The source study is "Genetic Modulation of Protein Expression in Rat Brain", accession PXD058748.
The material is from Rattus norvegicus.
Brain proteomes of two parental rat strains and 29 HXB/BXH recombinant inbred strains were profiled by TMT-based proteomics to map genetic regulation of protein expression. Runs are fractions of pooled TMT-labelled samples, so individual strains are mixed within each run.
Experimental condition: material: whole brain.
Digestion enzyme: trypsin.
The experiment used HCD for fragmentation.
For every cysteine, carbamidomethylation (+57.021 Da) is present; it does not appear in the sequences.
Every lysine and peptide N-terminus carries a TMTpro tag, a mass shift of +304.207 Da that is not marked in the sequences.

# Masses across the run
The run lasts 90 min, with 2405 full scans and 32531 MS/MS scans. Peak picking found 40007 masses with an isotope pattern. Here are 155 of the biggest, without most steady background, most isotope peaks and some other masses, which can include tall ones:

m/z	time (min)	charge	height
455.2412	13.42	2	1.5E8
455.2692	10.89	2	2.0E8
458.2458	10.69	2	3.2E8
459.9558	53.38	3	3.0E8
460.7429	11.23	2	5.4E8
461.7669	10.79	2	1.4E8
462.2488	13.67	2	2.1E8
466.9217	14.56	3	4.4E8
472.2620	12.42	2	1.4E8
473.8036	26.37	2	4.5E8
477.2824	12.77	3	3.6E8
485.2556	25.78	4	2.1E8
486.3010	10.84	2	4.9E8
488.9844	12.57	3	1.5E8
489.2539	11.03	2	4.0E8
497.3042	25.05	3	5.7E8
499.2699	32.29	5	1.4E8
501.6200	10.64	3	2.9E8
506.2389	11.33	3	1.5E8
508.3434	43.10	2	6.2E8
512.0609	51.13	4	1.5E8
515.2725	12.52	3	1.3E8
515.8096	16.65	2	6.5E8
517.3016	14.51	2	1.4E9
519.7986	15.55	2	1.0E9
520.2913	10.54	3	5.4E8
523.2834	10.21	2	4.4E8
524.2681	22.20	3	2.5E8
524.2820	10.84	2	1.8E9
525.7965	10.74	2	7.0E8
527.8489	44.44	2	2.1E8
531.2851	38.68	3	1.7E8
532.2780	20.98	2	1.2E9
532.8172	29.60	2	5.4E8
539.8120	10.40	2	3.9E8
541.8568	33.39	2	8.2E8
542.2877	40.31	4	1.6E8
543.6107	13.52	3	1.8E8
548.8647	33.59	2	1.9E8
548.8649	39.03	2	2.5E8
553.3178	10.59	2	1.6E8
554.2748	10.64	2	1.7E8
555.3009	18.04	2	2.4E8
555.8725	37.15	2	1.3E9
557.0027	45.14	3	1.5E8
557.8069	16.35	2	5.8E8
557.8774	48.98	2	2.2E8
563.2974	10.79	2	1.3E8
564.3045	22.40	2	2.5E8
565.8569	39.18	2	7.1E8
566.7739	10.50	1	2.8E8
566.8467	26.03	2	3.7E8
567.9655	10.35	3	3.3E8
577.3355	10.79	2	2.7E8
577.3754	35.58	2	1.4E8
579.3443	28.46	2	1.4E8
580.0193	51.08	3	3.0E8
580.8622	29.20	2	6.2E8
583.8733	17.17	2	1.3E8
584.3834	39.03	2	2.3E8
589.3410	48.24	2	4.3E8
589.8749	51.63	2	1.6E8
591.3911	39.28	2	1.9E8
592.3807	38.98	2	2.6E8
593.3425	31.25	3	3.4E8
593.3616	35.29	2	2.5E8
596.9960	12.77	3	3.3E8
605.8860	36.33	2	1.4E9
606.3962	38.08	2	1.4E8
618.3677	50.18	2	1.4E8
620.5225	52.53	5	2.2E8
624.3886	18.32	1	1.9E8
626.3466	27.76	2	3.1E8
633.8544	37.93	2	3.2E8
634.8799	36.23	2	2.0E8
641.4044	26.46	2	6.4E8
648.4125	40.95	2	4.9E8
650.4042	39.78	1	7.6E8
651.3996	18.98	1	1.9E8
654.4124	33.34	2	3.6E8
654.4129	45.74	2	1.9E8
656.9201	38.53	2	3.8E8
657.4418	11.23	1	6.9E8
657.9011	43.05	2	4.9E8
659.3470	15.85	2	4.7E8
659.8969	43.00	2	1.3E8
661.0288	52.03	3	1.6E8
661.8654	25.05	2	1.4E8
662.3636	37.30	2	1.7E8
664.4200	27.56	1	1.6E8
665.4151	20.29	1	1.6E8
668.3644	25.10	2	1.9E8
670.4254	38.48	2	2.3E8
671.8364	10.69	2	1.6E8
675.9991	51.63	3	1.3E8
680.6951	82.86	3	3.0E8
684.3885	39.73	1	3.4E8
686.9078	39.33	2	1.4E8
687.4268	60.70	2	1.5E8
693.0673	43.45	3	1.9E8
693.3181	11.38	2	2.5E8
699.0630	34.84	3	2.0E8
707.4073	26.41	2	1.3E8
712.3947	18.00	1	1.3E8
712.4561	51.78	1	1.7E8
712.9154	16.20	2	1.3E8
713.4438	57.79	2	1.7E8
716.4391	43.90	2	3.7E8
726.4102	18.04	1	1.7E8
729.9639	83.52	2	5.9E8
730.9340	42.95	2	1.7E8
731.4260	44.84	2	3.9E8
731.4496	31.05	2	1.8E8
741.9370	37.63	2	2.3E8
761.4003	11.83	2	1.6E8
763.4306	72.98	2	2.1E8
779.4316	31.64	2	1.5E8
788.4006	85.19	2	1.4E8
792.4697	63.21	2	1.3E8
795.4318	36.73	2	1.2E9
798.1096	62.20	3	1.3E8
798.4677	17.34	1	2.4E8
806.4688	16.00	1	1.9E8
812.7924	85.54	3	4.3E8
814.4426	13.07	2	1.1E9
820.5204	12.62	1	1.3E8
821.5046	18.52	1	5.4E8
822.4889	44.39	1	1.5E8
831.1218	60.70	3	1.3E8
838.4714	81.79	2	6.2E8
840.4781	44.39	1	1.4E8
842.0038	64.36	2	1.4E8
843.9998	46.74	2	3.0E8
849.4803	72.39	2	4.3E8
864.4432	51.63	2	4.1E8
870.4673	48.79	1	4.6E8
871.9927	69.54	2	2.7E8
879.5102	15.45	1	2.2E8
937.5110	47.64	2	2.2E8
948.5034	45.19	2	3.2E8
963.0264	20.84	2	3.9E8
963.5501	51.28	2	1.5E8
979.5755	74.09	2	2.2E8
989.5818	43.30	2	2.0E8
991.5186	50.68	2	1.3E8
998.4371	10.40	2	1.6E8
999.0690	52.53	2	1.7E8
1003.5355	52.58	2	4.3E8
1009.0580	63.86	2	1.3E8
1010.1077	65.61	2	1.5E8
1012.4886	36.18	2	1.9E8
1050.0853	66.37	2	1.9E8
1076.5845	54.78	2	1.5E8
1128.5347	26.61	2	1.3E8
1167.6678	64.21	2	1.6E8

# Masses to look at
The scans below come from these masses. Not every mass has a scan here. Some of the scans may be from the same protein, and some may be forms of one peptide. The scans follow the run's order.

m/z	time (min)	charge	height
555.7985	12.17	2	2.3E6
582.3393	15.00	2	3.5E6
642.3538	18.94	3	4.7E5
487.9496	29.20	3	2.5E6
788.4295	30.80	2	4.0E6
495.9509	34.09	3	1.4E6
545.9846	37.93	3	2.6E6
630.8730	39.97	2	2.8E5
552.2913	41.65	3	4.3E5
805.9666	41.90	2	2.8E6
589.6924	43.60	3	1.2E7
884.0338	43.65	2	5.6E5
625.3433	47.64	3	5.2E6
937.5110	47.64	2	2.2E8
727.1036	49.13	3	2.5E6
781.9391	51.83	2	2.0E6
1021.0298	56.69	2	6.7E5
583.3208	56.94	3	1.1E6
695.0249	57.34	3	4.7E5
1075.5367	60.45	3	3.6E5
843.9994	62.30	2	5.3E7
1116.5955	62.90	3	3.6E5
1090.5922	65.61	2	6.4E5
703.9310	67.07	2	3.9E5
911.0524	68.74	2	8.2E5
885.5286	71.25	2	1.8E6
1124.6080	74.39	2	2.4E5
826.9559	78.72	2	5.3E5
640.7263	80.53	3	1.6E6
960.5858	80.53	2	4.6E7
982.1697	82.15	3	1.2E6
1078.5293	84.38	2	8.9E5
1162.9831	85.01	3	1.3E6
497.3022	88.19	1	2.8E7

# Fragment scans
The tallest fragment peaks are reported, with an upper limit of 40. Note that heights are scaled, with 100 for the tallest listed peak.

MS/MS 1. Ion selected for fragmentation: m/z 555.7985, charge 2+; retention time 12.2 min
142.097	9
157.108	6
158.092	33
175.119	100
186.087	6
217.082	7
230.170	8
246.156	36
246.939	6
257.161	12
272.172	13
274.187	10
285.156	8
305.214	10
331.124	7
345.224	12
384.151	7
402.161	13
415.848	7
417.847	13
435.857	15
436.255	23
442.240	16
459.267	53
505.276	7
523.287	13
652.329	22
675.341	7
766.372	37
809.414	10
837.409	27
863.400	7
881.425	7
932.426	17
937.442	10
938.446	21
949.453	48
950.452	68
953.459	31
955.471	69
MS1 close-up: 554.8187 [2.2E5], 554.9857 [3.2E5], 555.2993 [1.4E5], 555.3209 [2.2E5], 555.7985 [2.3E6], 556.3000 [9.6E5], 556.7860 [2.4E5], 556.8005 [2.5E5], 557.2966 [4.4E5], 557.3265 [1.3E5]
Peak identities:
m/z 175.119: y1 +R
m/z 274.187: y2 +V
m/z 345.224: y3 +A
m/z 459.267: y4 +N
m/z 675.341: y6 +SE
m/z 436.255: b1 +M
m/z 523.287: b2 +S
m/z 652.329: b3 +E
m/z 766.372: b4 +N
m/z 837.409: b5 +A
m/z 157.108: y1-H2O
m/z 158.092: y1-NH3
m/z 257.161: y2-NH3
m/z 442.240: y4-NH3
m/z 505.276: b2-H2O
m/z 809.414: a5
m/z 186.087: internal NA
m/z 217.082: internal SE
m/z 285.156: internal NAV
m/z 331.124: internal SEN
m/z 402.161: internal SENA
m/z 305.214: whole tag
Top candidate: MSENAVR (almost certain, 99%)
Source protein: Mitochondrial fission factor (Mff, Q4KM98)

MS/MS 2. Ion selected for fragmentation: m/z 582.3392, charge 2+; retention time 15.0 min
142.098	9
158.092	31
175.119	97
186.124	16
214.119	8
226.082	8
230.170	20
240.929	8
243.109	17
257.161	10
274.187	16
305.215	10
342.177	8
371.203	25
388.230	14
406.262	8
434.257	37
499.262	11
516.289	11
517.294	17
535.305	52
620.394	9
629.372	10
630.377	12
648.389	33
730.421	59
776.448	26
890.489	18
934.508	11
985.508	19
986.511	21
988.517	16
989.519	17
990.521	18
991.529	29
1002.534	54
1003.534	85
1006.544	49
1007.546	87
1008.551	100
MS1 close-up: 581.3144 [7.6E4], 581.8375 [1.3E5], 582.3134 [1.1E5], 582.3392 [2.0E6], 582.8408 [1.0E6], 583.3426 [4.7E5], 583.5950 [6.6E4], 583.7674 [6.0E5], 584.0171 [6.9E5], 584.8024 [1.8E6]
Peak identities:
m/z 175.119: y1 +R
m/z 274.187: y2 +V
m/z 388.230: y3 +N
m/z 516.289: y4 +Q
m/z 629.372: y5 +L
m/z 730.421: y6 +T
m/z 434.257: b1 +E
m/z 535.305: b2 +T
m/z 648.389: b3 +L
m/z 776.448: b4 +Q
m/z 890.489: b5 +N
m/z 158.092: y1-NH3
m/z 257.161: y2-NH3
m/z 371.203: y3-NH3
m/z 499.262: y4-NH3
m/z 517.294: b2-H2O
m/z 630.377: b3-H2O
m/z 406.262: a1
m/z 620.394: a3
m/z 186.124: internal NV-CO
m/z 214.119: internal NV
m/z 243.109: internal QN
m/z 342.177: internal QNV
m/z 305.215: whole tag
Top candidate: ETLQNVR (almost certain, 99%)
Source protein: Spartin (Spart, E9PT90)

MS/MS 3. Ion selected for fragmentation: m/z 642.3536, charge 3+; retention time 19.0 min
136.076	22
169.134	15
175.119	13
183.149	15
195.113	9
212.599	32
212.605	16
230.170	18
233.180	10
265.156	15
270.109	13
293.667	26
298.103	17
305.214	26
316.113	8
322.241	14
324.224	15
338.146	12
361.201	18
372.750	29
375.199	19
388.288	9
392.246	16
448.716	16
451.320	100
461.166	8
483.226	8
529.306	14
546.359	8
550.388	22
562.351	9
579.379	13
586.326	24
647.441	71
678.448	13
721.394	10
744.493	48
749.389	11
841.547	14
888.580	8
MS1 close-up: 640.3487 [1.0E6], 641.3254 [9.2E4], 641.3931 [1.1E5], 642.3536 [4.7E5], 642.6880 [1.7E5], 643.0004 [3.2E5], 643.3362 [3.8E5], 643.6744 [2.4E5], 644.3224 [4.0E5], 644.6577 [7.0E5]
Peak identities:
m/z 451.320: y1 +K
m/z 550.388: y2 +V
m/z 647.441: y3 +P
m/z 324.224: y3²⁺
m/z 744.493: y4 +P
m/z 372.750: y4²⁺
m/z 841.547: y5 +P
m/z 392.246: b1 +S
m/z 529.306: b2 +H
m/z 265.156: b2²⁺
m/z 586.326: b3 +G
m/z 293.667: b3²⁺
m/z 749.389: b4 +Y
m/z 375.199: b4²⁺
m/z 448.716: b5²⁺ +M[+15.9949]
m/z 483.226: b6-H2O²⁺
m/z 721.394: a4
m/z 195.113: internal PP
m/z 136.076: imm. Y
m/z 305.214: whole tag
Top candidate: SHGYM[+15.9949]STPPPVK (almost certain, 99%)
Source protein: Protein FAM210A (Fam210a, Q5XIJ4)

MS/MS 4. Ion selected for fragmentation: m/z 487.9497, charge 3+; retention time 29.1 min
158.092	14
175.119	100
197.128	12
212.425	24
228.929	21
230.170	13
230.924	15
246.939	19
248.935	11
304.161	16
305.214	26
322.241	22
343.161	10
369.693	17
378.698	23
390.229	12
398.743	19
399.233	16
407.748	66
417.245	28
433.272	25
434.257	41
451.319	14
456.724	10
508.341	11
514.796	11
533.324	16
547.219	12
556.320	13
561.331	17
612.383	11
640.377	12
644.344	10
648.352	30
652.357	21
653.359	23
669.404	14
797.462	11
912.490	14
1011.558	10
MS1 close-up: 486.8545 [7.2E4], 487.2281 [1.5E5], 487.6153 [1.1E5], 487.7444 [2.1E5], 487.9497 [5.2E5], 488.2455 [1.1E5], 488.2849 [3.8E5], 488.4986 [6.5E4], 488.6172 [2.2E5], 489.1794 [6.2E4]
Peak identities:
m/z 175.119: y1 +R
m/z 304.161: y2 +E
m/z 417.245: y3 +L
m/z 407.748: y6²⁺ +QLR
m/z 514.796: y8²⁺ +VD
m/z 434.257: b1 +E
m/z 533.324: b2 +V
m/z 648.352: b3 +D
m/z 158.092: y1-NH3
m/z 399.233: y3-H2O
m/z 556.320: y4-NH3
m/z 669.404: y5-NH3
m/z 797.462: y6-NH3
m/z 398.743: y6-H2O²⁺
m/z 912.490: y7-NH3
m/z 1011.558: y8-NH3
m/z 343.161: internal VDQ
m/z 305.214: whole tag
Top candidate: EVDQLRLER (almost certain, 99%)
Source protein: Fragile X messenger ribonucleoprotein 1 (Fmr1, Q80WE1)

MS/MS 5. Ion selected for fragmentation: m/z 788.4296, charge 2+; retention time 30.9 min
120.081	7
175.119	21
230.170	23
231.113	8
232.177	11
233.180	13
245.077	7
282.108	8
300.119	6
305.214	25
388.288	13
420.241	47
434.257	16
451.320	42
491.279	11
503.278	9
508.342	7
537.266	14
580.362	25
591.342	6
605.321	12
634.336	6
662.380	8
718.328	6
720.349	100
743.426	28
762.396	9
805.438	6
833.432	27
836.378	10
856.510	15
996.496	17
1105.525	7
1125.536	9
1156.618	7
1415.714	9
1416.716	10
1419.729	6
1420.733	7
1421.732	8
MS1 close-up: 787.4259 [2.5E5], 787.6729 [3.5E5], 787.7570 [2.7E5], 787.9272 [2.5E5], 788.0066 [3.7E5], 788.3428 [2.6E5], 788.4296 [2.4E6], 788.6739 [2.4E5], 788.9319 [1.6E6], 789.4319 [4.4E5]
Peak identities:
m/z 451.320: y1 +K
m/z 580.362: y2 +E
m/z 743.426: y3 +Y
m/z 856.510: y4 +I
m/z 1156.618: y7 +AND
m/z 420.241: b1 +D
m/z 491.279: b2 +A
m/z 605.321: b3 +N
m/z 720.349: b4 +D
m/z 833.432: b5 +I
m/z 996.496: b6 +Y
m/z 1125.536: b7 +E
m/z 805.438: a5
m/z 305.214: whole tag
Top candidate: DANDIYEK (almost certain, 99%)
Source protein: Chloride intracellular channel protein 6 (Clic6, Q811Q2)

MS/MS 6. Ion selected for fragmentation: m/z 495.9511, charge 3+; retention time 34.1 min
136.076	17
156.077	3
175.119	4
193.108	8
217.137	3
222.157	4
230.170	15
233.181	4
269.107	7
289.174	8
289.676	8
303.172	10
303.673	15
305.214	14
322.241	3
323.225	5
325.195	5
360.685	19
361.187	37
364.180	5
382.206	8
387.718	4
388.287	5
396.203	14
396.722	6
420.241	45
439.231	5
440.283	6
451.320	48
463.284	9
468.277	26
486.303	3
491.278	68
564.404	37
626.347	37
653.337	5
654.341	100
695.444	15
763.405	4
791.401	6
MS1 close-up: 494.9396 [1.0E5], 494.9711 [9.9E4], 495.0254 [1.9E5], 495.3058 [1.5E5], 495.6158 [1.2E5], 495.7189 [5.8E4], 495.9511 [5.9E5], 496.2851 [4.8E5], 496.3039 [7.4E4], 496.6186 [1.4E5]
Peak identities:
m/z 451.320: y1 +K
m/z 564.404: y2 +L
m/z 695.444: y3 +M
m/z 420.241: b1 +D
m/z 491.278: b2 +A
m/z 654.341: b3 +Y
m/z 791.401: b4 +H
m/z 396.203: b4²⁺
m/z 463.284: a2
m/z 626.347: a3
m/z 763.405: a4
m/z 269.107: internal HM
m/z 136.076: imm. Y
m/z 305.214: whole tag
Top candidate: DAYHMLK (almost certain, 99%)
Source protein: ADP-ribosylation factor-binding protein GGA3 (Gga3, A0A0G2JV04)

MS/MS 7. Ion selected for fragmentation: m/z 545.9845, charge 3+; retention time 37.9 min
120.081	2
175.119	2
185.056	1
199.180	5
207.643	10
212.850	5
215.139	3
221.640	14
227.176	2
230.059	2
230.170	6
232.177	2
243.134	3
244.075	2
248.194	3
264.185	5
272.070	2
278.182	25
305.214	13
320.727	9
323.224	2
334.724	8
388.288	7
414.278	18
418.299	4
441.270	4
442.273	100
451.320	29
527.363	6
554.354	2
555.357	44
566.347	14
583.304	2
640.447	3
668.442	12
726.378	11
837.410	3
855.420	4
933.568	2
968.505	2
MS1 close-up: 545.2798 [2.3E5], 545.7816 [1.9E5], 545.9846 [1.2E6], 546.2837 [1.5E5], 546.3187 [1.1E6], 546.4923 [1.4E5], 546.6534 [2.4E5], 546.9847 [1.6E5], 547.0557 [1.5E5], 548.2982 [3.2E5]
Peak identities:
m/z 451.320: y1 +K
m/z 566.347: y2 +D
m/z 726.378: y3 +C
m/z 855.420: y4 +E
m/z 968.505: y5 +L
m/z 442.273: b1 +H
m/z 221.640: b1²⁺
m/z 555.357: b2 +L
m/z 278.182: b2²⁺
m/z 668.442: b3 +L
m/z 334.724: b3²⁺
m/z 837.410: y4-H2O
m/z 414.278: a1
m/z 527.363: a2
m/z 640.447: a3
m/z 199.180: internal LL-CO
m/z 215.139: internal LE-CO
m/z 227.176: internal LL
m/z 243.134: internal LE
m/z 305.214: whole tag
Top candidate: HLLLECDK (almost certain, 99%)
Source protein: NACHT and WD repeat domain containing 2 (Nwd2, A0A0G2JZT1)

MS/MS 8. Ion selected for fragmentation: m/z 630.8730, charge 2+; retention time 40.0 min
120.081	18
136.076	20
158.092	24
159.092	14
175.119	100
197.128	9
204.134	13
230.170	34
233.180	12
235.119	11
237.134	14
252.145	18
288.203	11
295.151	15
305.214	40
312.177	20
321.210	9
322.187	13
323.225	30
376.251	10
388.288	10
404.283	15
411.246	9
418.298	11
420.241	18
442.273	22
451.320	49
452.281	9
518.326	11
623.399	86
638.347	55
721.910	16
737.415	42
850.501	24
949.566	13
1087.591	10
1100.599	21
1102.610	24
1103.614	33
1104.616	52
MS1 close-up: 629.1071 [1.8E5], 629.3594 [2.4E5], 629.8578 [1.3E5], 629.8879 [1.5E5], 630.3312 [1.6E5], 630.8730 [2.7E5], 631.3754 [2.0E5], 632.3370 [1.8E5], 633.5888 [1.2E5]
Peak identities:
m/z 175.119: y1 +R
m/z 312.177: y2 +H
m/z 411.246: y3 +V
m/z 623.399: y5 +VI
m/z 452.281: b1 +F
m/z 638.347: b3 +AD
m/z 737.415: b4 +V
m/z 850.501: b5 +I
m/z 949.566: b6 +V
m/z 158.092: y1-NH3
m/z 295.151: y2-NH3
m/z 237.134: internal VH
m/z 120.081: imm. F
m/z 305.214: whole tag
Top candidate: FADVIVHR (almost certain, 99%)
Source protein: DIS3-like exonuclease 2 (Dis3l2, A0A0G2K6W6)

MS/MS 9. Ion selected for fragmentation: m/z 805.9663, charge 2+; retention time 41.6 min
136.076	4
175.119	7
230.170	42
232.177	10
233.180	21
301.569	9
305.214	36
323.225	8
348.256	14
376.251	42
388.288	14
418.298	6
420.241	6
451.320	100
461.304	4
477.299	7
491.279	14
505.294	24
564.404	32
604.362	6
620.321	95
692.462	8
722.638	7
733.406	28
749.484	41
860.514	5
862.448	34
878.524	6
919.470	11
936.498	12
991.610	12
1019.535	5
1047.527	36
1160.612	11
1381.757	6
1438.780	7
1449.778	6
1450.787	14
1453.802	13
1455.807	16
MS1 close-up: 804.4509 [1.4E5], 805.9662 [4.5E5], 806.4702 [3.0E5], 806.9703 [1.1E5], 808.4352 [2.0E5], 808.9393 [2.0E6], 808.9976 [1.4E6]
Peak identities:
m/z 451.320: y1 +K
m/z 564.404: y2 +I
m/z 692.462: y3 +Q
m/z 749.484: y4 +G
m/z 878.524: y5 +E
m/z 991.610: y6 +L
m/z 376.251: b1 +A
m/z 505.294: b2 +E
m/z 620.321: b3 +D
m/z 733.406: b4 +L
m/z 862.448: b5 +E
m/z 919.470: b6 +G
m/z 1047.527: b7 +Q
m/z 1160.612: b8 +I
m/z 860.514: y5-H2O
m/z 348.256: a1
m/z 477.299: a2
m/z 1019.535: a7
m/z 305.214: whole tag
Top candidate: AEDLEGQIK (almost certain, 99%)
Source protein: Early endosome antigen 1 (Eea1, A0A8I6AIN6)

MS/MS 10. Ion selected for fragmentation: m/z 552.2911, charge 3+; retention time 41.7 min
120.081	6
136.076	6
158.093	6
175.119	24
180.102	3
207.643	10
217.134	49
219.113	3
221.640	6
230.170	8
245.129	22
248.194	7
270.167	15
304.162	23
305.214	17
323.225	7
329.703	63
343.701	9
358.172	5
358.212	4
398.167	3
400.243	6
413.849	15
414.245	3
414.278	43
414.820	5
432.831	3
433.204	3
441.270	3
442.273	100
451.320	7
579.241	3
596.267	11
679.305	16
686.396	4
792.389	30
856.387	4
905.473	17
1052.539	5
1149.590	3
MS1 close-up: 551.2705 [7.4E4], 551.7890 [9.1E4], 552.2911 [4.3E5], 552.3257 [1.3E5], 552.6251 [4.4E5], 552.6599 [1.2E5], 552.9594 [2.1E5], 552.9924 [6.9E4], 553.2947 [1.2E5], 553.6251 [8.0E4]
Peak identities:
m/z 175.119: y1 +R
m/z 304.162: y2 +E
m/z 433.204: y3 +E
m/z 596.267: y4 +Y
m/z 856.387: y6 +LM[+15.9949]
m/z 442.273: b1 +H
m/z 221.640: b1²⁺
m/z 270.167: b2²⁺ +P
m/z 686.396: b3 +F
m/z 343.701: b3²⁺
m/z 400.243: b4²⁺ +I
m/z 158.093: y1-NH3
m/z 579.241: y4-NH3
m/z 679.305: y5-CH4SO
m/z 792.389: y6-CH4SO
m/z 905.473: y7-CH4SO
m/z 1052.539: y8-CH4SO
m/z 1149.590: y9-CH4SO
m/z 414.278: a1
m/z 217.134: internal PF-CO
m/z 245.129: internal PF
m/z 358.212: internal PFI
m/z 120.081: imm. F
m/z 136.076: imm. Y
m/z 305.214: whole tag
Top candidate: HPFILM[+15.9949]YEER (almost certain, 99%)
Source protein: mitogen-activated protein kinase kinase (Map2k4, A0ABK0L269)

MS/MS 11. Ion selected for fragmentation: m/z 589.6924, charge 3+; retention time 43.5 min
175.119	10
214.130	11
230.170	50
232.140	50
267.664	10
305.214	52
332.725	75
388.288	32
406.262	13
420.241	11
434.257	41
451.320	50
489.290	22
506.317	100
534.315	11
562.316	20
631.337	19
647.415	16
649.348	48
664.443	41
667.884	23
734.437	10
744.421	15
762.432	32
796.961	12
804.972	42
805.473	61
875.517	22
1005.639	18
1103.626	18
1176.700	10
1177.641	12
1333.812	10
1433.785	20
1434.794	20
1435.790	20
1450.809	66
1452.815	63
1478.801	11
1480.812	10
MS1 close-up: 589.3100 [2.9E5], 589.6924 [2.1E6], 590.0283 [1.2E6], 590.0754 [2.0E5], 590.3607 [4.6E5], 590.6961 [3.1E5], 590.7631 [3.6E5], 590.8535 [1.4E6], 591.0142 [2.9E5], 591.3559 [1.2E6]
Peak identities:
m/z 451.320: y1 +K
m/z 664.443: y3 +GR
m/z 332.725: y3²⁺
m/z 1005.639: y6 +LLD
m/z 1333.812: y10
m/z 434.257: b1 +E
m/z 562.316: b3 +GA
m/z 649.348: b4 +S
m/z 762.432: b5 +I
m/z 875.517: b6 +L
m/z 1103.626: b8 +LD
m/z 647.415: y3-NH3
m/z 631.337: b4-H2O
m/z 744.421: b5-H2O
m/z 406.262: a1
m/z 534.315: a3
m/z 734.437: a5
m/z 305.214: whole tag
Top candidate: EGASILLDGRK (almost certain, 99%)
Source protein: Methylmalonate-semialdehyde/malonate-semialdehyde dehydrogenase [acylating], mitochondrial (Aldh6a1, Q02253)

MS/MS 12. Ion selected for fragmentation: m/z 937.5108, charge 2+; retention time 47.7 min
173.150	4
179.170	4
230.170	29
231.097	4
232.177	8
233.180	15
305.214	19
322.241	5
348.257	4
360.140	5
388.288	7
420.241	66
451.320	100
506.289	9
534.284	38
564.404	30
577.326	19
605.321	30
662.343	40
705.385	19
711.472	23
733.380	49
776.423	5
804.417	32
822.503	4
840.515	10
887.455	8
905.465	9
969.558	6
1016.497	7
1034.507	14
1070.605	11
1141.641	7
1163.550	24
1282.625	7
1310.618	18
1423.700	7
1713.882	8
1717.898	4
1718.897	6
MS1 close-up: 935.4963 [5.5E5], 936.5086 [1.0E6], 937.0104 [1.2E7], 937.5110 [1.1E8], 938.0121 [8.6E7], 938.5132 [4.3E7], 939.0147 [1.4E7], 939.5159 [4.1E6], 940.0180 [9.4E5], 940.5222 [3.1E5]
Peak identities:
m/z 451.320: y1 +K
m/z 564.404: y2 +I
m/z 711.472: y3 +F
m/z 840.515: y4 +E
m/z 969.558: y5 +E
m/z 1070.605: y6 +T
m/z 1141.641: y7 +A
m/z 420.241: b1 +D
m/z 534.284: b2 +N
m/z 605.321: b3 +A
m/z 662.343: b4 +G
m/z 733.380: b5 +A
m/z 804.417: b6 +A
m/z 905.465: b7 +T
m/z 1034.507: b8 +E
m/z 1163.550: b9 +E
m/z 1310.618: b10 +F
m/z 1423.700: b11 +I
m/z 822.503: y4-H2O
m/z 887.455: b7-H2O
m/z 1016.497: b8-H2O
m/z 506.289: a2
m/z 577.326: a3
m/z 705.385: a5
m/z 776.423: a6
m/z 1282.625: a10
m/z 231.097: internal TE
m/z 360.140: internal TEE
m/z 305.214: whole tag
Top candidate: DNAGAATEEFIK (almost certain, 99%)
Source protein: Fructose-bisphosphate aldolase C (Aldoc, P09117)

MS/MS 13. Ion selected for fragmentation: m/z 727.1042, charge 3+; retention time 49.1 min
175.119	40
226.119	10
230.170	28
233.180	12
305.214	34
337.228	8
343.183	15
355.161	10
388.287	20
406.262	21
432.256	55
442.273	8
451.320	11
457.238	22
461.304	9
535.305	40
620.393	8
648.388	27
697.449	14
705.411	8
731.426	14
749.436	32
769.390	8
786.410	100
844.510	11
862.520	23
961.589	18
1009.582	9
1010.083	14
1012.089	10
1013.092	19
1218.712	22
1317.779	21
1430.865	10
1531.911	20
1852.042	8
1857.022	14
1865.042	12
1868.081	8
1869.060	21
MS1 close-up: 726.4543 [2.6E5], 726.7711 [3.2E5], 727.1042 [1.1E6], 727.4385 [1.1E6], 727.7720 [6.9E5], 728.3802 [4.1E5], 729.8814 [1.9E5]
Peak identities:
m/z 175.119: y1 +R
m/z 432.256: y4 +SGL
m/z 786.410: y7 +PQE
m/z 1218.712: y8 +K
m/z 1317.779: y9 +V
m/z 1430.865: y10 +I
m/z 1531.911: y11 +T
m/z 406.262: b1 +T
m/z 535.305: b2 +E
m/z 648.388: b3 +I
m/z 749.436: b4 +T
m/z 862.520: b5 +I
m/z 961.589: b6 +V
m/z 697.449: b7²⁺ +K
m/z 769.390: y7-NH3
m/z 731.426: b4-H2O
m/z 844.510: b5-H2O
m/z 620.393: a3
m/z 226.119: internal PQ
m/z 355.161: internal PQE
m/z 305.214: whole tag
Top candidate: TEITIVKPQESGLR (almost certain, 99%)
Source protein: Septin-9 (Septin9, Q9QZR6)

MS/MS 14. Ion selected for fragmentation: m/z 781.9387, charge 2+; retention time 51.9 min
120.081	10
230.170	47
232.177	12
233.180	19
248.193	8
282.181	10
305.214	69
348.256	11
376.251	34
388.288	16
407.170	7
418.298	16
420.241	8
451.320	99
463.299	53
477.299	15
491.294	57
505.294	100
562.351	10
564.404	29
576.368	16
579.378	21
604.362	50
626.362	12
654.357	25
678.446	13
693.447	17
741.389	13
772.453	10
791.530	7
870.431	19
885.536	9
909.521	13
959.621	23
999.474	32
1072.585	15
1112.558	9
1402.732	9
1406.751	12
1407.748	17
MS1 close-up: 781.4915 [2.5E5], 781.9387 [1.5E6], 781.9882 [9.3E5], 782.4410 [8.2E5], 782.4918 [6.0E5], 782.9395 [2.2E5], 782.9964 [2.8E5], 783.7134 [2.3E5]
Peak identities:
m/z 451.320: y1 +K
m/z 564.404: y2 +L
m/z 693.447: y3 +E
m/z 909.521: y5 +SE
m/z 1072.585: y6 +Y
m/z 491.294: b1 +W
m/z 654.357: b2 +Y
m/z 741.389: b3 +S
m/z 870.431: b4 +E
m/z 999.474: b5 +E
m/z 1112.558: b6 +L
m/z 463.299: a1
m/z 626.362: a2
m/z 305.214: whole tag
Top candidate: WYSEELK (almost certain, 99%)
Source protein: Early endosome antigen 1 (Eea1, A0A8I6AIN6)

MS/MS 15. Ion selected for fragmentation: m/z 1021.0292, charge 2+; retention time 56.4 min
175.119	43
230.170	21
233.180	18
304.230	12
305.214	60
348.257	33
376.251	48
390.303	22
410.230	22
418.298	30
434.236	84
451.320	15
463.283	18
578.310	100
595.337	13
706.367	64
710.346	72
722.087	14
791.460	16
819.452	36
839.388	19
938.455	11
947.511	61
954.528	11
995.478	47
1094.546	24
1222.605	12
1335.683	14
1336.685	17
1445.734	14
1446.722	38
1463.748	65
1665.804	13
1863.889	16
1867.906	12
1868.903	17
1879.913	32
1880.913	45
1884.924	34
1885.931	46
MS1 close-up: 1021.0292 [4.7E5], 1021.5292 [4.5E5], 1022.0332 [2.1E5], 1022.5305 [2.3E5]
Peak identities:
m/z 175.119: y1 +R
m/z 434.236: y4 +AST
m/z 710.346: y6 +FE
m/z 839.388: y7 +E
m/z 938.455: y8 +V
m/z 995.478: y9 +G
m/z 1094.546: y10 +V
m/z 1222.605: y11 +Q
m/z 1335.683: y12 +L
m/z 1463.748: y13 +Q
m/z 1665.804: y15 +SD
m/z 376.251: b1 +A
m/z 463.283: b2 +S
m/z 578.310: b3 +D
m/z 706.367: b4 +Q
m/z 819.452: b5 +L
m/z 947.511: b6 +Q
m/z 1445.734: y13-H2O
m/z 1446.722: y13-NH3
m/z 348.257: a1
m/z 791.460: a5
m/z 305.214: whole tag
m/z 1336.685: y12 iso1
Top candidate: ASDQLQVGVEFEASTR (almost certain, 99%)
Source protein: Mitochondrial import receptor subunit TOM40 homolog (Tomm40, Q75Q40)

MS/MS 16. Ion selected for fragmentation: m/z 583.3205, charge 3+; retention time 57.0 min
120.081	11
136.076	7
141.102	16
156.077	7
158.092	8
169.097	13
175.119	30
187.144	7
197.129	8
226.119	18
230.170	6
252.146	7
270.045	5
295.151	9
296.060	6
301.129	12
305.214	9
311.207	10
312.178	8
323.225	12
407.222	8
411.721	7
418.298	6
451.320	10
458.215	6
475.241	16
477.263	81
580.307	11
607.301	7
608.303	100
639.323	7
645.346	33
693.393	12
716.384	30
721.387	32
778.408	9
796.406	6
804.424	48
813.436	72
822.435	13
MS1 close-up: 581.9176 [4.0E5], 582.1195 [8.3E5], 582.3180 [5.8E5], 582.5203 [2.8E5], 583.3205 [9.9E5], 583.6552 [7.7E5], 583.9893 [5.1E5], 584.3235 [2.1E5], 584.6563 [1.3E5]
Peak identities:
m/z 175.119: y1 +R
m/z 312.178: y2 +H
m/z 475.241: y3 +Y
m/z 645.346: y5 +GI
m/z 716.384: y6 +A
m/z 813.436: y7 +P
m/z 407.222: y7²⁺
m/z 477.263: b2 +GD
m/z 608.303: b3 +M
m/z 721.387: b4 +I
m/z 822.435: b5 +T
m/z 158.092: y1-NH3
m/z 295.151: y2-NH3
m/z 458.215: y3-NH3
m/z 796.406: y7-NH3
m/z 804.424: b5-H2O
m/z 580.307: a3
m/z 693.393: a4
m/z 141.102: internal PA-CO
m/z 169.097: internal PA
m/z 226.119: internal PAG
m/z 301.129: internal YH
m/z 639.323: internal PAGIYH
m/z 136.076: imm. Y
m/z 305.214: whole tag
Top candidate: GDMITLPAGIYHR (almost certain, 99%)
Source protein: Acireductone dioxygenase (Adi1, Q562C9)

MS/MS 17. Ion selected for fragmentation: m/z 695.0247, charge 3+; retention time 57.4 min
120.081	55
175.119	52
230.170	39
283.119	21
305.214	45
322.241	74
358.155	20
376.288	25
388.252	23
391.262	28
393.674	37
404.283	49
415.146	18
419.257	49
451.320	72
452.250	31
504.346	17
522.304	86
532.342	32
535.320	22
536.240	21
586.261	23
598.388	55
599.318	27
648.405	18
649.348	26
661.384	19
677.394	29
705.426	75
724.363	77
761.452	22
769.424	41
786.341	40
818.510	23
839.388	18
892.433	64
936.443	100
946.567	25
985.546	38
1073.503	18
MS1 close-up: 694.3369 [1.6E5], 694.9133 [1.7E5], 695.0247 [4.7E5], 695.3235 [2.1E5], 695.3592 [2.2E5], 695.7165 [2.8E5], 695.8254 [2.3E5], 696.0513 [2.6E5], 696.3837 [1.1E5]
Peak identities:
m/z 175.119: y1 +R
m/z 522.304: y4 +ISF
m/z 724.363: y6 +SD
m/z 839.388: y7 +D
m/z 936.443: y8 +P
m/z 1073.503: y9 +H
m/z 452.250: b1 +M[+15.9949]
m/z 599.318: b2 +F
m/z 769.424: b4 +LG
m/z 535.320: b2-CH4SO
m/z 648.405: b3-CH4SO
m/z 705.426: b4-CH4SO
m/z 818.510: b5-CH4SO
m/z 946.567: b6-CH4SO
m/z 415.146: internal PDSD
m/z 120.081: imm. F
m/z 305.214: whole tag
Top candidate: M[+15.9949]FLGIQHPDSDISFR (almost certain, 99%)
Source protein: 25/26-hydroxycholesterol 7alpha-hydroxylase (Cyp7b1, A6IHA6)

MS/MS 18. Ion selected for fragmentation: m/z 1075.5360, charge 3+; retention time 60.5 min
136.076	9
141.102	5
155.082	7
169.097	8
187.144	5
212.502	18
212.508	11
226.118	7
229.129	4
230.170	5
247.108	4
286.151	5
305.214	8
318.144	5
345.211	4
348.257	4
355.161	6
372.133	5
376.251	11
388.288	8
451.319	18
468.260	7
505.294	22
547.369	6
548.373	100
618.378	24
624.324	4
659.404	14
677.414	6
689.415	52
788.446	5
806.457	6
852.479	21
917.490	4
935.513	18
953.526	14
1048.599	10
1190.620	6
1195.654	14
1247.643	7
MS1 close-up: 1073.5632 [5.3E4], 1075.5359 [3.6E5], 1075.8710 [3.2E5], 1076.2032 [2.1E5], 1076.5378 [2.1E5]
Peak identities:
m/z 451.319: y1 +K
m/z 548.373: y2 +P
m/z 677.414: y3 +E
m/z 806.457: y4 +E
m/z 1190.620: y8
m/z 1247.643: y9 +G
m/z 624.324: y9²⁺
m/z 376.251: b1 +A
m/z 505.294: b2 +E
m/z 618.378: b3 +L
m/z 689.415: b4 +A
m/z 852.479: b5 +Y
m/z 953.526: b6 +T
m/z 1195.654: b8 +LE
m/z 659.404: y3-H2O
m/z 788.446: y4-H2O
m/z 917.490: y5-H2O
m/z 1048.599: b7-H2O
m/z 348.257: a1
m/z 141.102: internal PA-CO
m/z 155.082: internal GP
m/z 169.097: internal PA
m/z 226.118: internal PAG
m/z 355.161: internal EPAG
m/z 372.133: internal PGGC
m/z 136.076: imm. Y
m/z 305.214: whole tag
Top candidate: AELAYTLEPAGEGPGGCGPGTEEEPK (almost certain, 99%)
Source protein: RCG47487, isoform CRA_a (rCG_47487, A6I063)

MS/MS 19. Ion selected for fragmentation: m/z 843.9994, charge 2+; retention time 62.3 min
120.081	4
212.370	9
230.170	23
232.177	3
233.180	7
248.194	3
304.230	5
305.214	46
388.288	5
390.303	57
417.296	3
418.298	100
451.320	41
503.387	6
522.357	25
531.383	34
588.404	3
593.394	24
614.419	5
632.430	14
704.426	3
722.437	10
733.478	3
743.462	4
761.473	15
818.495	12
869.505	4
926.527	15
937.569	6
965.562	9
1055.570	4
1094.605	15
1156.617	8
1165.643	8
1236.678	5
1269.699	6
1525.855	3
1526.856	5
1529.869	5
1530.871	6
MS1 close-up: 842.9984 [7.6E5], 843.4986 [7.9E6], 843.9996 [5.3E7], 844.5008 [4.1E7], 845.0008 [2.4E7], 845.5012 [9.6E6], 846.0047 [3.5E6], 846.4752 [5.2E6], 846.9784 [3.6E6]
Peak identities:
m/z 451.320: y1 +K
m/z 522.357: y2 +A
m/z 593.394: y3 +A
m/z 722.437: y4 +E
m/z 869.505: y5 +F
m/z 926.527: y6 +G
m/z 1055.570: y7 +E
m/z 1156.617: y8 +T
m/z 1269.699: y9 +I
m/z 418.298: b1 +I
m/z 531.383: b2 +I
m/z 632.430: b3 +T
m/z 761.473: b4 +E
m/z 818.495: b5 +G
m/z 965.562: b6 +F
m/z 1094.605: b7 +E
m/z 1165.643: b8 +A
m/z 1236.678: b9 +A
m/z 704.426: y4-H2O
m/z 614.419: b3-H2O
m/z 743.462: b4-H2O
m/z 390.303: a1
m/z 503.387: a2
m/z 733.478: a4
m/z 937.569: a6
m/z 120.081: imm. F
m/z 305.214: whole tag
Top candidate: IITEGFEAAK (almost certain, 99%)
Source protein: T-complex protein 1 subunit zeta (Cct6a, F7ELS2)

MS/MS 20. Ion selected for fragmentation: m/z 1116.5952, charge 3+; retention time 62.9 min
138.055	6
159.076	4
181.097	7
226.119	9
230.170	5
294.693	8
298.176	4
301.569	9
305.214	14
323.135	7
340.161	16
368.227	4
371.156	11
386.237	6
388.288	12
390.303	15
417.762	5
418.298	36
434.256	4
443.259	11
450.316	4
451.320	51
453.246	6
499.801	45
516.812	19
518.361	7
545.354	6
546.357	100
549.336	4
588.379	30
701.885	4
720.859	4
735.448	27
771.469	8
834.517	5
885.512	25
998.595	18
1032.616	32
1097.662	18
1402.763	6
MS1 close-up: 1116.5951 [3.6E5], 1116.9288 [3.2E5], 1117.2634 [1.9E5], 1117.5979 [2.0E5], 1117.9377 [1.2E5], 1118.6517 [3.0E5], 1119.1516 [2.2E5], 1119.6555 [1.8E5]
Peak identities:
m/z 451.320: y1 +K
m/z 588.379: y2 +H
m/z 294.693: y2²⁺
m/z 735.448: y3 +F
m/z 368.227: y3²⁺
m/z 834.517: y4 +V
m/z 417.762: y4²⁺
m/z 1032.616: y6 +PT
m/z 516.812: y6²⁺
m/z 1402.763: y10
m/z 701.885: y10²⁺
m/z 418.298: b1 +L
m/z 546.357: b2 +Q
m/z 771.469: b4 +PQ
m/z 885.512: b5 +N
m/z 998.595: b6 +L
m/z 1097.662: b7 +V
m/z 390.303: a1
m/z 518.361: a2
m/z 159.076: internal GT
m/z 226.119: internal QP
m/z 298.176: internal PTV
m/z 340.161: internal PQN
m/z 371.156: internal DSPA
m/z 453.246: internal PQNL
m/z 305.214: whole tag
Top candidate: LQPQNLVGTSTVNSDSPASDPTVFHK (highly likely, 90%)
Source protein: Tyrosine-protein kinase (Tyk2, A0ABK0LYP8)

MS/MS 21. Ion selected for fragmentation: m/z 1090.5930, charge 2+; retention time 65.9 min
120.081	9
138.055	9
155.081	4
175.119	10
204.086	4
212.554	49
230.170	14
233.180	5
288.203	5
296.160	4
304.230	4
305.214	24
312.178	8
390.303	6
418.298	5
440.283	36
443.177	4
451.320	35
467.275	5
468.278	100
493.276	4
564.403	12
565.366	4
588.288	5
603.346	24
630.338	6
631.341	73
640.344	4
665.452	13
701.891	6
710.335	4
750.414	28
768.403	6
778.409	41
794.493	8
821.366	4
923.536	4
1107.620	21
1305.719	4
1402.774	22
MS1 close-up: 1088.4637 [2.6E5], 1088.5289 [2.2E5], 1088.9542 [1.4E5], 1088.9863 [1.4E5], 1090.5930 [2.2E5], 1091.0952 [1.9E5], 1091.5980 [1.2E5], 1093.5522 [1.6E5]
Peak identities:
m/z 451.320: y1 +K
m/z 564.403: y2 +L
m/z 665.452: y3 +T
m/z 794.493: y4 +E
m/z 923.536: y5 +E
m/z 1107.620: y7 +PS
m/z 1305.719: y9 +PT
m/z 1402.774: y10 +P
m/z 701.891: y10²⁺
m/z 468.278: b1 +Y
m/z 631.341: b2 +Y
m/z 778.409: b3 +F
m/z 440.283: a1
m/z 603.346: a2
m/z 750.414: a3
m/z 296.160: internal PPT
m/z 443.177: internal PSEE
m/z 120.081: imm. F
m/z 305.214: whole tag
Top candidate: YYFPPTPSEETLK (almost certain, 99%)
Source protein: MAP7 domain-containing protein 2 (Map7d2, D4A4L4)

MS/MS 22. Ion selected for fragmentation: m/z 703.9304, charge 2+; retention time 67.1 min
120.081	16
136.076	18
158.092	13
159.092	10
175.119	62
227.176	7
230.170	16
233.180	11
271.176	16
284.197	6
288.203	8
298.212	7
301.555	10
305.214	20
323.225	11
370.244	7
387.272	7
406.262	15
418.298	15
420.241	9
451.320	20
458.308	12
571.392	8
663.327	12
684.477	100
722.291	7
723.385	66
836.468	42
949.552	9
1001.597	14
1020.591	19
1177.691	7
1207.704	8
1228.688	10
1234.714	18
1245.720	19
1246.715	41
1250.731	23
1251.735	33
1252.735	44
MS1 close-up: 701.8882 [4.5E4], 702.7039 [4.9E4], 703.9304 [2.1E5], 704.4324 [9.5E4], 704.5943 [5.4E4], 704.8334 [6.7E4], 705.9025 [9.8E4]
Peak identities:
m/z 175.119: y1 +R
m/z 288.203: y2 +L
m/z 387.272: y3 +V
m/z 458.308: y4 +A
m/z 571.392: y5 +I
m/z 684.477: y6 +I
m/z 1001.597: y9 +TTD
m/z 406.262: b1 +T
m/z 723.385: b4 +TTD
m/z 836.468: b5 +I
m/z 949.552: b6 +I
m/z 1020.591: b7 +A
m/z 158.092: y1-NH3
m/z 271.176: y2-NH3
m/z 370.244: y3-NH3
m/z 227.176: internal II
m/z 284.197: internal IAV
m/z 298.212: internal IIA
m/z 305.214: whole tag
Top candidate: TTTDIIAVLR (almost certain, 99%)
Source protein: ATP-binding cassette, subfamily G (WHITE), member 3-like 3 (Abcg3l2, A0A0G2JTZ9)

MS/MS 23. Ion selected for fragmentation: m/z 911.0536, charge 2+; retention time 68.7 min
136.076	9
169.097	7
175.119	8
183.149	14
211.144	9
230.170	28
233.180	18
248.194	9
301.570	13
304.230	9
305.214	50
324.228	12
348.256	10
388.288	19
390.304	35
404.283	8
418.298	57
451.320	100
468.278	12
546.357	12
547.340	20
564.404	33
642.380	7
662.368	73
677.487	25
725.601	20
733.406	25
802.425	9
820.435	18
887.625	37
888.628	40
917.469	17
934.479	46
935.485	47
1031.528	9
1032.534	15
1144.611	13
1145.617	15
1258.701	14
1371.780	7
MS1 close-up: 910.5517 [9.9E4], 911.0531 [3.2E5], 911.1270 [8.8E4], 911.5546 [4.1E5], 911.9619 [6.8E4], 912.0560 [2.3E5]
Peak identities:
m/z 451.320: y1 +K
m/z 564.404: y2 +L
m/z 677.487: y3 +L
m/z 887.625: y5 +PL
m/z 418.298: b1 +I
m/z 547.340: b2 +E
m/z 662.368: b3 +D
m/z 733.406: b4 +A
m/z 820.435: b5 +S
m/z 934.479: b6 +N
m/z 1031.528: b7 +P
m/z 1144.611: b8 +L
m/z 802.425: b5-H2O
m/z 390.304: a1
m/z 183.149: internal PL-CO
m/z 211.144: internal PL
m/z 324.228: internal PLL
m/z 305.214: whole tag
m/z 888.628: y5 iso1
m/z 935.485: b6 iso1
m/z 1145.617: b8 iso1
Top candidate: IEDASNPLLLK (almost certain, 99%)
Source protein: non-specific serine/threonine protein kinase (Mapkapk2, Q80ZF4)

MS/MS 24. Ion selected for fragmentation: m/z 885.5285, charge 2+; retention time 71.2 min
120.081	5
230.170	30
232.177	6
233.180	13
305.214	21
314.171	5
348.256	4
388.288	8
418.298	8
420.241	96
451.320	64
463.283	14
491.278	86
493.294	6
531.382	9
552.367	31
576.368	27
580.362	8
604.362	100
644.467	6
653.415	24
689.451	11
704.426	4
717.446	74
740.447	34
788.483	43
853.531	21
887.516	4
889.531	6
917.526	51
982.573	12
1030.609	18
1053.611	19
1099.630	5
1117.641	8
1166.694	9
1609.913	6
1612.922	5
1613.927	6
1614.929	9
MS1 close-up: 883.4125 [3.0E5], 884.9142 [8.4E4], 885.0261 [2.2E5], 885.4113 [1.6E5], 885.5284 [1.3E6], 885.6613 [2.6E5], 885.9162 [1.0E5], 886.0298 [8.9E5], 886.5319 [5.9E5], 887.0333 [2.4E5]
Peak identities:
m/z 451.320: y1 +K
m/z 552.367: y2 +T
m/z 653.415: y3 +T
m/z 740.447: y4 +S
m/z 853.531: y5 +L
m/z 982.573: y6 +E
m/z 1053.611: y7 +A
m/z 1166.694: y8 +L
m/z 420.241: b1 +D
m/z 491.278: b2 +A
m/z 604.362: b3 +L
m/z 717.446: b4 +L
m/z 788.483: b5 +A
m/z 917.526: b6 +E
m/z 1030.609: b7 +L
m/z 1117.641: b8 +S
m/z 1099.630: b8-H2O
m/z 463.283: a2
m/z 576.368: a3
m/z 689.451: a4
m/z 889.531: a6
m/z 314.171: internal LAE
m/z 305.214: whole tag
Top candidate: DALLAELSTTK (almost certain, 99%)
Source protein: Early endosome antigen 1 (Eea1, A0A8I6AIN6)

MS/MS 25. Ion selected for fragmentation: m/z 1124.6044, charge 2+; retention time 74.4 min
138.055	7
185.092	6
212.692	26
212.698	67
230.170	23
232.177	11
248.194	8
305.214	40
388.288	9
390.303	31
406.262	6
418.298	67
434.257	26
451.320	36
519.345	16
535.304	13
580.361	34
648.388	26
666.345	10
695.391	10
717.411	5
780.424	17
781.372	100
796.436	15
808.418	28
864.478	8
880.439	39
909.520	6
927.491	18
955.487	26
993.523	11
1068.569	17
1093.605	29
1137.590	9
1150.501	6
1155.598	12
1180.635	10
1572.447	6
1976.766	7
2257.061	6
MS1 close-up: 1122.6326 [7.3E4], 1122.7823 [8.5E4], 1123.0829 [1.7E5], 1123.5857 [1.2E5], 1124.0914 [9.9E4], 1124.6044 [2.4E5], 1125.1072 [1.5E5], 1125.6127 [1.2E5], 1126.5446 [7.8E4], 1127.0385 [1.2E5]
Peak identities:
m/z 451.320: y1 +K
m/z 580.361: y2 +E
m/z 695.391: y3 +D
m/z 796.436: y4 +T
m/z 909.520: y5 +L
m/z 1093.605: y7 +PS
m/z 1180.635: y8 +S
m/z 418.298: b1 +L
m/z 519.345: b2 +T
m/z 648.388: b3 +E
m/z 808.418: b4 +C
m/z 955.487: b5 +F
m/z 1068.569: b6 +L
m/z 1155.598: b7 +S
m/z 1137.590: b7-H2O
m/z 390.303: a1
m/z 780.424: a4
m/z 927.491: a5
m/z 185.092: internal SP
m/z 305.214: whole tag
Top candidate: LTECFLSPSLTDEK (almost certain, 99%)
Source protein: cAMP and cAMP-inhibited cGMP 3',5'-cyclic phosphodiesterase 10A (Pde10a, Q9QYJ6)

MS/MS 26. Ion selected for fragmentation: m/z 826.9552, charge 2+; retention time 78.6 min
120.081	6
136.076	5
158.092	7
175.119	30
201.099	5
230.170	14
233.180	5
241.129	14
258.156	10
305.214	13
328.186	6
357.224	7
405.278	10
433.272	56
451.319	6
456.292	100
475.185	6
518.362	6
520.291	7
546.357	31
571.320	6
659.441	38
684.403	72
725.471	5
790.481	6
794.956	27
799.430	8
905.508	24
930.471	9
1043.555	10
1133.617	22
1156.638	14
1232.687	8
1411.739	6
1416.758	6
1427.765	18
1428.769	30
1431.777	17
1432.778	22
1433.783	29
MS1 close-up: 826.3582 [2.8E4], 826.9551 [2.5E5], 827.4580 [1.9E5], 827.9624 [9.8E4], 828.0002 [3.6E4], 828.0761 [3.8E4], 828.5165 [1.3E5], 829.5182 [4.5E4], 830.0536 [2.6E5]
Peak identities:
m/z 175.119: y1 +R
m/z 520.291: y4 +VVM[+15.9949]
m/z 433.272: b1 +Q
m/z 546.357: b2 +L
m/z 659.441: b3 +L
m/z 790.481: b4 +M
m/z 905.508: b5 +D
m/z 1133.617: b7 +LD
m/z 1232.687: b8 +V
m/z 158.092: y1-NH3
m/z 258.156: y2-CH4SO
m/z 357.224: y3-CH4SO
m/z 456.292: y4-CH4SO
m/z 571.320: y5-CH4SO
m/z 684.403: y6-CH4SO
m/z 799.430: y7-CH4SO
m/z 930.471: y8-CH4SO
m/z 1043.555: y9-CH4SO
m/z 1156.638: y10-CH4SO
m/z 405.278: a1
m/z 518.362: a2
m/z 794.956: parent-CH4SO²⁺
m/z 328.186: internal LDV
m/z 475.185: internal MDLD
m/z 305.214: whole tag
Top candidate: QLLMDLDVVM[+15.9949]R (almost certain, 99%)
Source protein: mitogen-activated protein kinase kinase (Map2k4, A0ABK0L269)

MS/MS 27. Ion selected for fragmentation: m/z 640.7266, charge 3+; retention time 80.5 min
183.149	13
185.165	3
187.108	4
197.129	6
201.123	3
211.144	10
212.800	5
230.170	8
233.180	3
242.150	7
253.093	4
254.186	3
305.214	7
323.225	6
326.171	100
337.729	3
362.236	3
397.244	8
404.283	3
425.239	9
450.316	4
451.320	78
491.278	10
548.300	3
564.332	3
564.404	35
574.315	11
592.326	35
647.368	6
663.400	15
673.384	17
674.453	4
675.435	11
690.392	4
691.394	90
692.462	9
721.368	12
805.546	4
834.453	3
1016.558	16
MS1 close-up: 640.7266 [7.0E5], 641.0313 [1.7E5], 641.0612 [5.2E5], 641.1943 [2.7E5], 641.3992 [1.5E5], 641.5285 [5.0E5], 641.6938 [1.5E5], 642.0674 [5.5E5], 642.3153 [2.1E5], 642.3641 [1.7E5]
Peak identities:
m/z 451.320: y1 +K
m/z 564.404: y2 +I
m/z 692.462: y3 +Q
m/z 805.546: y4 +L
m/z 362.236: b1 +G
m/z 491.278: b2 +E
m/z 592.326: b3 +T
m/z 691.394: b4 +V
m/z 1016.558: b7 +PLD
m/z 674.453: y3-H2O
m/z 675.435: y3-NH3
m/z 574.315: b3-H2O
m/z 673.384: b4-H2O
m/z 564.332: a3
m/z 663.400: a4
m/z 183.149: internal PL-CO
m/z 197.129: internal VP
m/z 201.123: internal TV
m/z 211.144: internal PL
m/z 242.150: internal LQ
m/z 326.171: internal PLD
m/z 425.239: internal VPLD
m/z 305.214: whole tag
Top candidate: GETVPLDVLQIK (almost certain, 99%)
Source protein: Acylglycerol kinase, mitochondrial (Agk, D3Z9L0)

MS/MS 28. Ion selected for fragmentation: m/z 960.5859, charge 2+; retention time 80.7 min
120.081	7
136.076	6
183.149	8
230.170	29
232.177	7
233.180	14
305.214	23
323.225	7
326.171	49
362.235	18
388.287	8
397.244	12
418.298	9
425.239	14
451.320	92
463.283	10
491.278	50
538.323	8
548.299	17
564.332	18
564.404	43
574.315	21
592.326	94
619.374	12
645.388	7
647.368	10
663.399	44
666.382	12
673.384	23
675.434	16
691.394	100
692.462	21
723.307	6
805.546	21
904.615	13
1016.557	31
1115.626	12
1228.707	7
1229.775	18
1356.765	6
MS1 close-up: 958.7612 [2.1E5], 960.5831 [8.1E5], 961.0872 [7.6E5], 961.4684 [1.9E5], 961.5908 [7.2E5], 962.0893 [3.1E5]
Same neutral mass as scan 27, in a different charge state and at about the same time. Shared peaks include that scan's b2, b3, b4, b7, y1, y2, y3 and y4.
Peak identities:
m/z 451.320: y1 +K
m/z 564.404: y2 +I
m/z 692.462: y3 +Q
m/z 805.546: y4 +L
m/z 904.615: y5 +V
m/z 1229.775: y8 +PLD
m/z 362.235: b1 +G
m/z 491.278: b2 +E
m/z 592.326: b3 +T
m/z 691.394: b4 +V
m/z 1016.557: b7 +PLD
m/z 1115.626: b8 +V
m/z 1228.707: b9 +L
m/z 1356.765: b10 +Q
m/z 675.434: y3-NH3
m/z 574.315: b3-H2O
m/z 673.384: b4-H2O
m/z 463.283: a2
m/z 564.332: a3
m/z 663.399: a4
m/z 326.171: internal PLD
m/z 425.239: internal VPLD
m/z 538.323: internal PLDVL
m/z 666.382: internal PLDVLQ
m/z 305.214: whole tag
Top candidate: GETVPLDVLQIK (almost certain, 99%)
Source protein: Acylglycerol kinase, mitochondrial (Agk, D3Z9L0)

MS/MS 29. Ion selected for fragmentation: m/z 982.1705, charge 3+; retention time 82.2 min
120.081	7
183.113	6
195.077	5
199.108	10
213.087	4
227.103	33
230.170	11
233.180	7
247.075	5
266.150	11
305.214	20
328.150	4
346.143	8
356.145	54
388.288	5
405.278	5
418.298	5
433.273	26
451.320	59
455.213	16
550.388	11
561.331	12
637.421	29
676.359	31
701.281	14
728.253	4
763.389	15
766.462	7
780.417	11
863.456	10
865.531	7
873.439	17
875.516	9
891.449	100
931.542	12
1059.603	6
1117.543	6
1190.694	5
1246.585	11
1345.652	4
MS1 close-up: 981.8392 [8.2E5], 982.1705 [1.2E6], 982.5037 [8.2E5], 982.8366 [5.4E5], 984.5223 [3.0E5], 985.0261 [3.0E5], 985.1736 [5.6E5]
Peak identities:
m/z 451.320: y1 +K
m/z 550.388: y2 +V
m/z 637.421: y3 +S
m/z 766.462: y4 +E
m/z 865.531: y5 +V
m/z 433.273: b1 +Q
m/z 561.331: b2 +Q
m/z 676.359: b3 +D
m/z 763.389: b4 +S
m/z 891.449: b5 +Q
m/z 1117.543: b7 +PE
m/z 1246.585: b8 +E
m/z 1345.652: b9 +V
m/z 1190.694: y8-CH4SO
m/z 873.439: b5-H2O
m/z 405.278: a1
m/z 863.456: a5
m/z 199.108: internal PE-CO
m/z 227.103: internal PE
m/z 247.075: internal MD
m/z 346.143: internal VMD
m/z 356.145: internal PEE
m/z 455.213: internal PEEV
m/z 701.281: internal PEEVMD
m/z 305.214: whole tag
Top candidate: QQDSQPEEVMDVLEM[+15.9949]VESVK (about even, 60%); else QQDSQPEEVM[+15.9949]DVLEMVESVK (less likely, 25%)
These differ only in where the modification sits.
Source protein: Pinin (Pnn, D3ZAY8)

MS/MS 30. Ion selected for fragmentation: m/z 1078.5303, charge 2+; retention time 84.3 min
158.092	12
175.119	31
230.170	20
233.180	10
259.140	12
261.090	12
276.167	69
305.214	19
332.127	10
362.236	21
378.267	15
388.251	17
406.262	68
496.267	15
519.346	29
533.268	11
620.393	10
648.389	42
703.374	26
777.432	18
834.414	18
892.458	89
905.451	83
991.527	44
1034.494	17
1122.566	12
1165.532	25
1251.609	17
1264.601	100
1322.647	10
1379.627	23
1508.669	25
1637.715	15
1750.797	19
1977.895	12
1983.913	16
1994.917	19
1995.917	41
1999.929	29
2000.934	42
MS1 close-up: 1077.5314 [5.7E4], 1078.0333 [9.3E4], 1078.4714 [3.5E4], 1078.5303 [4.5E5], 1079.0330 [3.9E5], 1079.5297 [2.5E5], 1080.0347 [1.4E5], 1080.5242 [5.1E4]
Peak identities:
m/z 175.119: y1 +R
m/z 276.167: y2 +T
m/z 533.268: y4 +QE
m/z 703.374: y6 +GI
m/z 834.414: y7 +M
m/z 905.451: y8 +A
m/z 1034.494: y9 +E
m/z 1165.532: y10 +M
m/z 1264.601: y11 +V
m/z 1379.627: y12 +D
m/z 1508.669: y13 +E
m/z 1637.715: y14 +E
m/z 1750.797: y15 +L
m/z 406.262: b1 +T
m/z 519.346: b2 +L
m/z 648.389: b3 +E
m/z 777.432: b4 +E
m/z 892.458: b5 +D
m/z 991.527: b6 +V
m/z 1122.566: b7 +M
m/z 1251.609: b8 +E
m/z 1322.647: b9 +A
m/z 158.092: y1-NH3
m/z 259.140: y2-NH3
m/z 378.267: a1
m/z 620.393: a3
m/z 261.090: internal ME
m/z 332.127: internal MEA
m/z 305.214: whole tag
Top candidate: TLEEDVMEAMGIQETR (almost certain, 99%)
Source protein: Large ribosomal subunit protein uL24m (Mrpl24, Q66H47)

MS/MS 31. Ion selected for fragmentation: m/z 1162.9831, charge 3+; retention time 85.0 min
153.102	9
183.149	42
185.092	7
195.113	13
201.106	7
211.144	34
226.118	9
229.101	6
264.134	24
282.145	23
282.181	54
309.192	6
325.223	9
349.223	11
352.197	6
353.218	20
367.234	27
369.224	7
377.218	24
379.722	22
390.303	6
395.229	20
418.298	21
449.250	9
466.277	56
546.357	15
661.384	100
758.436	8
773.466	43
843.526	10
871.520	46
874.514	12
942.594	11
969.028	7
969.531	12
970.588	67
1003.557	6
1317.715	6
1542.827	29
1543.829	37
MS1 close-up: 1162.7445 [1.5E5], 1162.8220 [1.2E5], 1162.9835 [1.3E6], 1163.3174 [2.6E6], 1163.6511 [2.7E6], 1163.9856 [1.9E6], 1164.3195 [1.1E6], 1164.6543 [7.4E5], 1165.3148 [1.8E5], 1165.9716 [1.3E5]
Peak identities:
m/z 369.224: y3 +PPR
m/z 466.277: y4 +P
m/z 773.466: y7 +PPL
m/z 874.514: y8 +T
m/z 1003.557: y9 +E
m/z 1317.715: y12 +SNL
m/z 1542.827: y14 +PQ
m/z 969.028: y18²⁺
m/z 418.298: b1 +L
m/z 546.357: b2 +Q
m/z 661.384: b3 +D
m/z 758.436: b4 +P
m/z 871.520: b5 +L
m/z 970.588: b6 +V
m/z 352.197: y3-NH3
m/z 449.250: y4-NH3
m/z 390.303: a1
m/z 843.526: a5
m/z 942.594: a6
m/z 183.149: internal PL-CO
m/z 185.092: internal PS
m/z 195.113: internal PP
m/z 201.106: internal PM-CO
m/z 211.144: internal PL
m/z 226.118: internal PQ
m/z 229.101: internal PM
m/z 264.134: internal PPS-H2O
m/z 282.145: internal PPS
m/z 282.181: internal PIA
m/z 353.218: internal PIAA
m/z 395.229: internal PPSI
m/z 969.531: y18²⁺ iso1
m/z 1543.829: y14 iso1
Top candidate: LQDPLVPIAAPMPPSIPQSNLETPPLPPPR (highly likely, 90%)
Source protein: Synaptojanin-1 (Synj1, Q62910)

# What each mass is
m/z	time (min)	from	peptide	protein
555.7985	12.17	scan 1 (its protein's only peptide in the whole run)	MSENAVR	Mff (rests on one peptide)
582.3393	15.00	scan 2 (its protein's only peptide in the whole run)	ETLQNVR	Spart (rests on one peptide)
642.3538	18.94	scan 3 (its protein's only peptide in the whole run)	SHGYM[+15.9949]STPPPVK	Fam210a (rests on one peptide)
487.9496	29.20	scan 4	EVDQLRLER	Fmr1
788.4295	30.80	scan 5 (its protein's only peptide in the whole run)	DANDIYEK	Clic6 (rests on one peptide)
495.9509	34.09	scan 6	DAYHMLK	Gga3
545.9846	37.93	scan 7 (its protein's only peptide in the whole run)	HLLLECDK	Nwd2 (rests on one peptide)
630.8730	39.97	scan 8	FADVIVHR	Dis3l2
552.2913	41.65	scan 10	HPFILM[+15.9949]YEER	Map2k4
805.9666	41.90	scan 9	AEDLEGQIK	Eea1
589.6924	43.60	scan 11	EGASILLDGRK	Aldh6a1
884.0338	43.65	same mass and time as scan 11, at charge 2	EGASILLDGRK	Aldh6a1
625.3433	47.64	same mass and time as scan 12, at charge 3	DNAGAATEEFIK	Aldoc
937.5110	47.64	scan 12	DNAGAATEEFIK	Aldoc
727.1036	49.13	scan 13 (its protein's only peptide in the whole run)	TEITIVKPQESGLR	Septin9 (rests on one peptide)
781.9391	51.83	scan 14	WYSEELK	Eea1
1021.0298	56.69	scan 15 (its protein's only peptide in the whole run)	ASDQLQVGVEFEASTR	Tomm40 (rests on one peptide)
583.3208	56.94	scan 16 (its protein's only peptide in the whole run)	GDMITLPAGIYHR	Adi1 (rests on one peptide)
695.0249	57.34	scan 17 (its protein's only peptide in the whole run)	M[+15.9949]FLGIQHPDSDISFR	Cyp7b1 (rests on one peptide)
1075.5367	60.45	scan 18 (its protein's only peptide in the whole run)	AELAYTLEPAGEGPGGCGPGTEEEPK	RCG47487, isoform CRA_a (A6I063) (rests on one peptide)
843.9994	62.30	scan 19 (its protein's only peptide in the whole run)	IITEGFEAAK	Cct6a (rests on one peptide)
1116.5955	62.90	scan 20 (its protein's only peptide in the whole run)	LQPQNLVGTSTVNSDSPASDPTVFHK	Tyk2 (rests on one peptide)
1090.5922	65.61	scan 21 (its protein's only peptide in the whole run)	YYFPPTPSEETLK	Map7d2 (rests on one peptide)
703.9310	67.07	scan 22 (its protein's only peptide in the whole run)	TTTDIIAVLR	Abcg3l2 (rests on one peptide)
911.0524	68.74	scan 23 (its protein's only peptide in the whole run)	IEDASNPLLLK	Mapkapk2 (rests on one peptide)
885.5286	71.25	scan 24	DALLAELSTTK	Eea1
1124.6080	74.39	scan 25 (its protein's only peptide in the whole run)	LTECFLSPSLTDEK	Pde10a (rests on one peptide)
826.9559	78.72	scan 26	QLLMDLDVVM[+15.9949]R	Map2k4
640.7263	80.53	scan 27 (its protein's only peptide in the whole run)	GETVPLDVLQIK	Agk (rests on one peptide)
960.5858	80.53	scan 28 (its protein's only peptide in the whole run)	GETVPLDVLQIK	Agk (rests on one peptide)
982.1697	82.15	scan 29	QQDSQPEEVMDVLEM[+15.9949]VESVK (site uncertain)	Pnn
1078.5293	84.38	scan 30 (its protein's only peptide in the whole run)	TLEEDVMEAMGIQETR	Mrpl24 (rests on one peptide)
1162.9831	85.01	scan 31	LQDPLVPIAAPMPPSIPQSNLETPPLPPPR	Synj1
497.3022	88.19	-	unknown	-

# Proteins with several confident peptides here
- Scans 9, 14 and 24: 3 peptides of Early endosome antigen 1 (Eea1, A0A8I6AIN6). These scans cover residues 251-257, 872-880 and 996-1006 of its 1558 residues.
- Scans 10 and 26: 2 peptides of mitogen-activated protein kinase kinase (Map2k4, A0ABK0L269). These scans cover residues 180-190 and 400-409 of its 435 residues.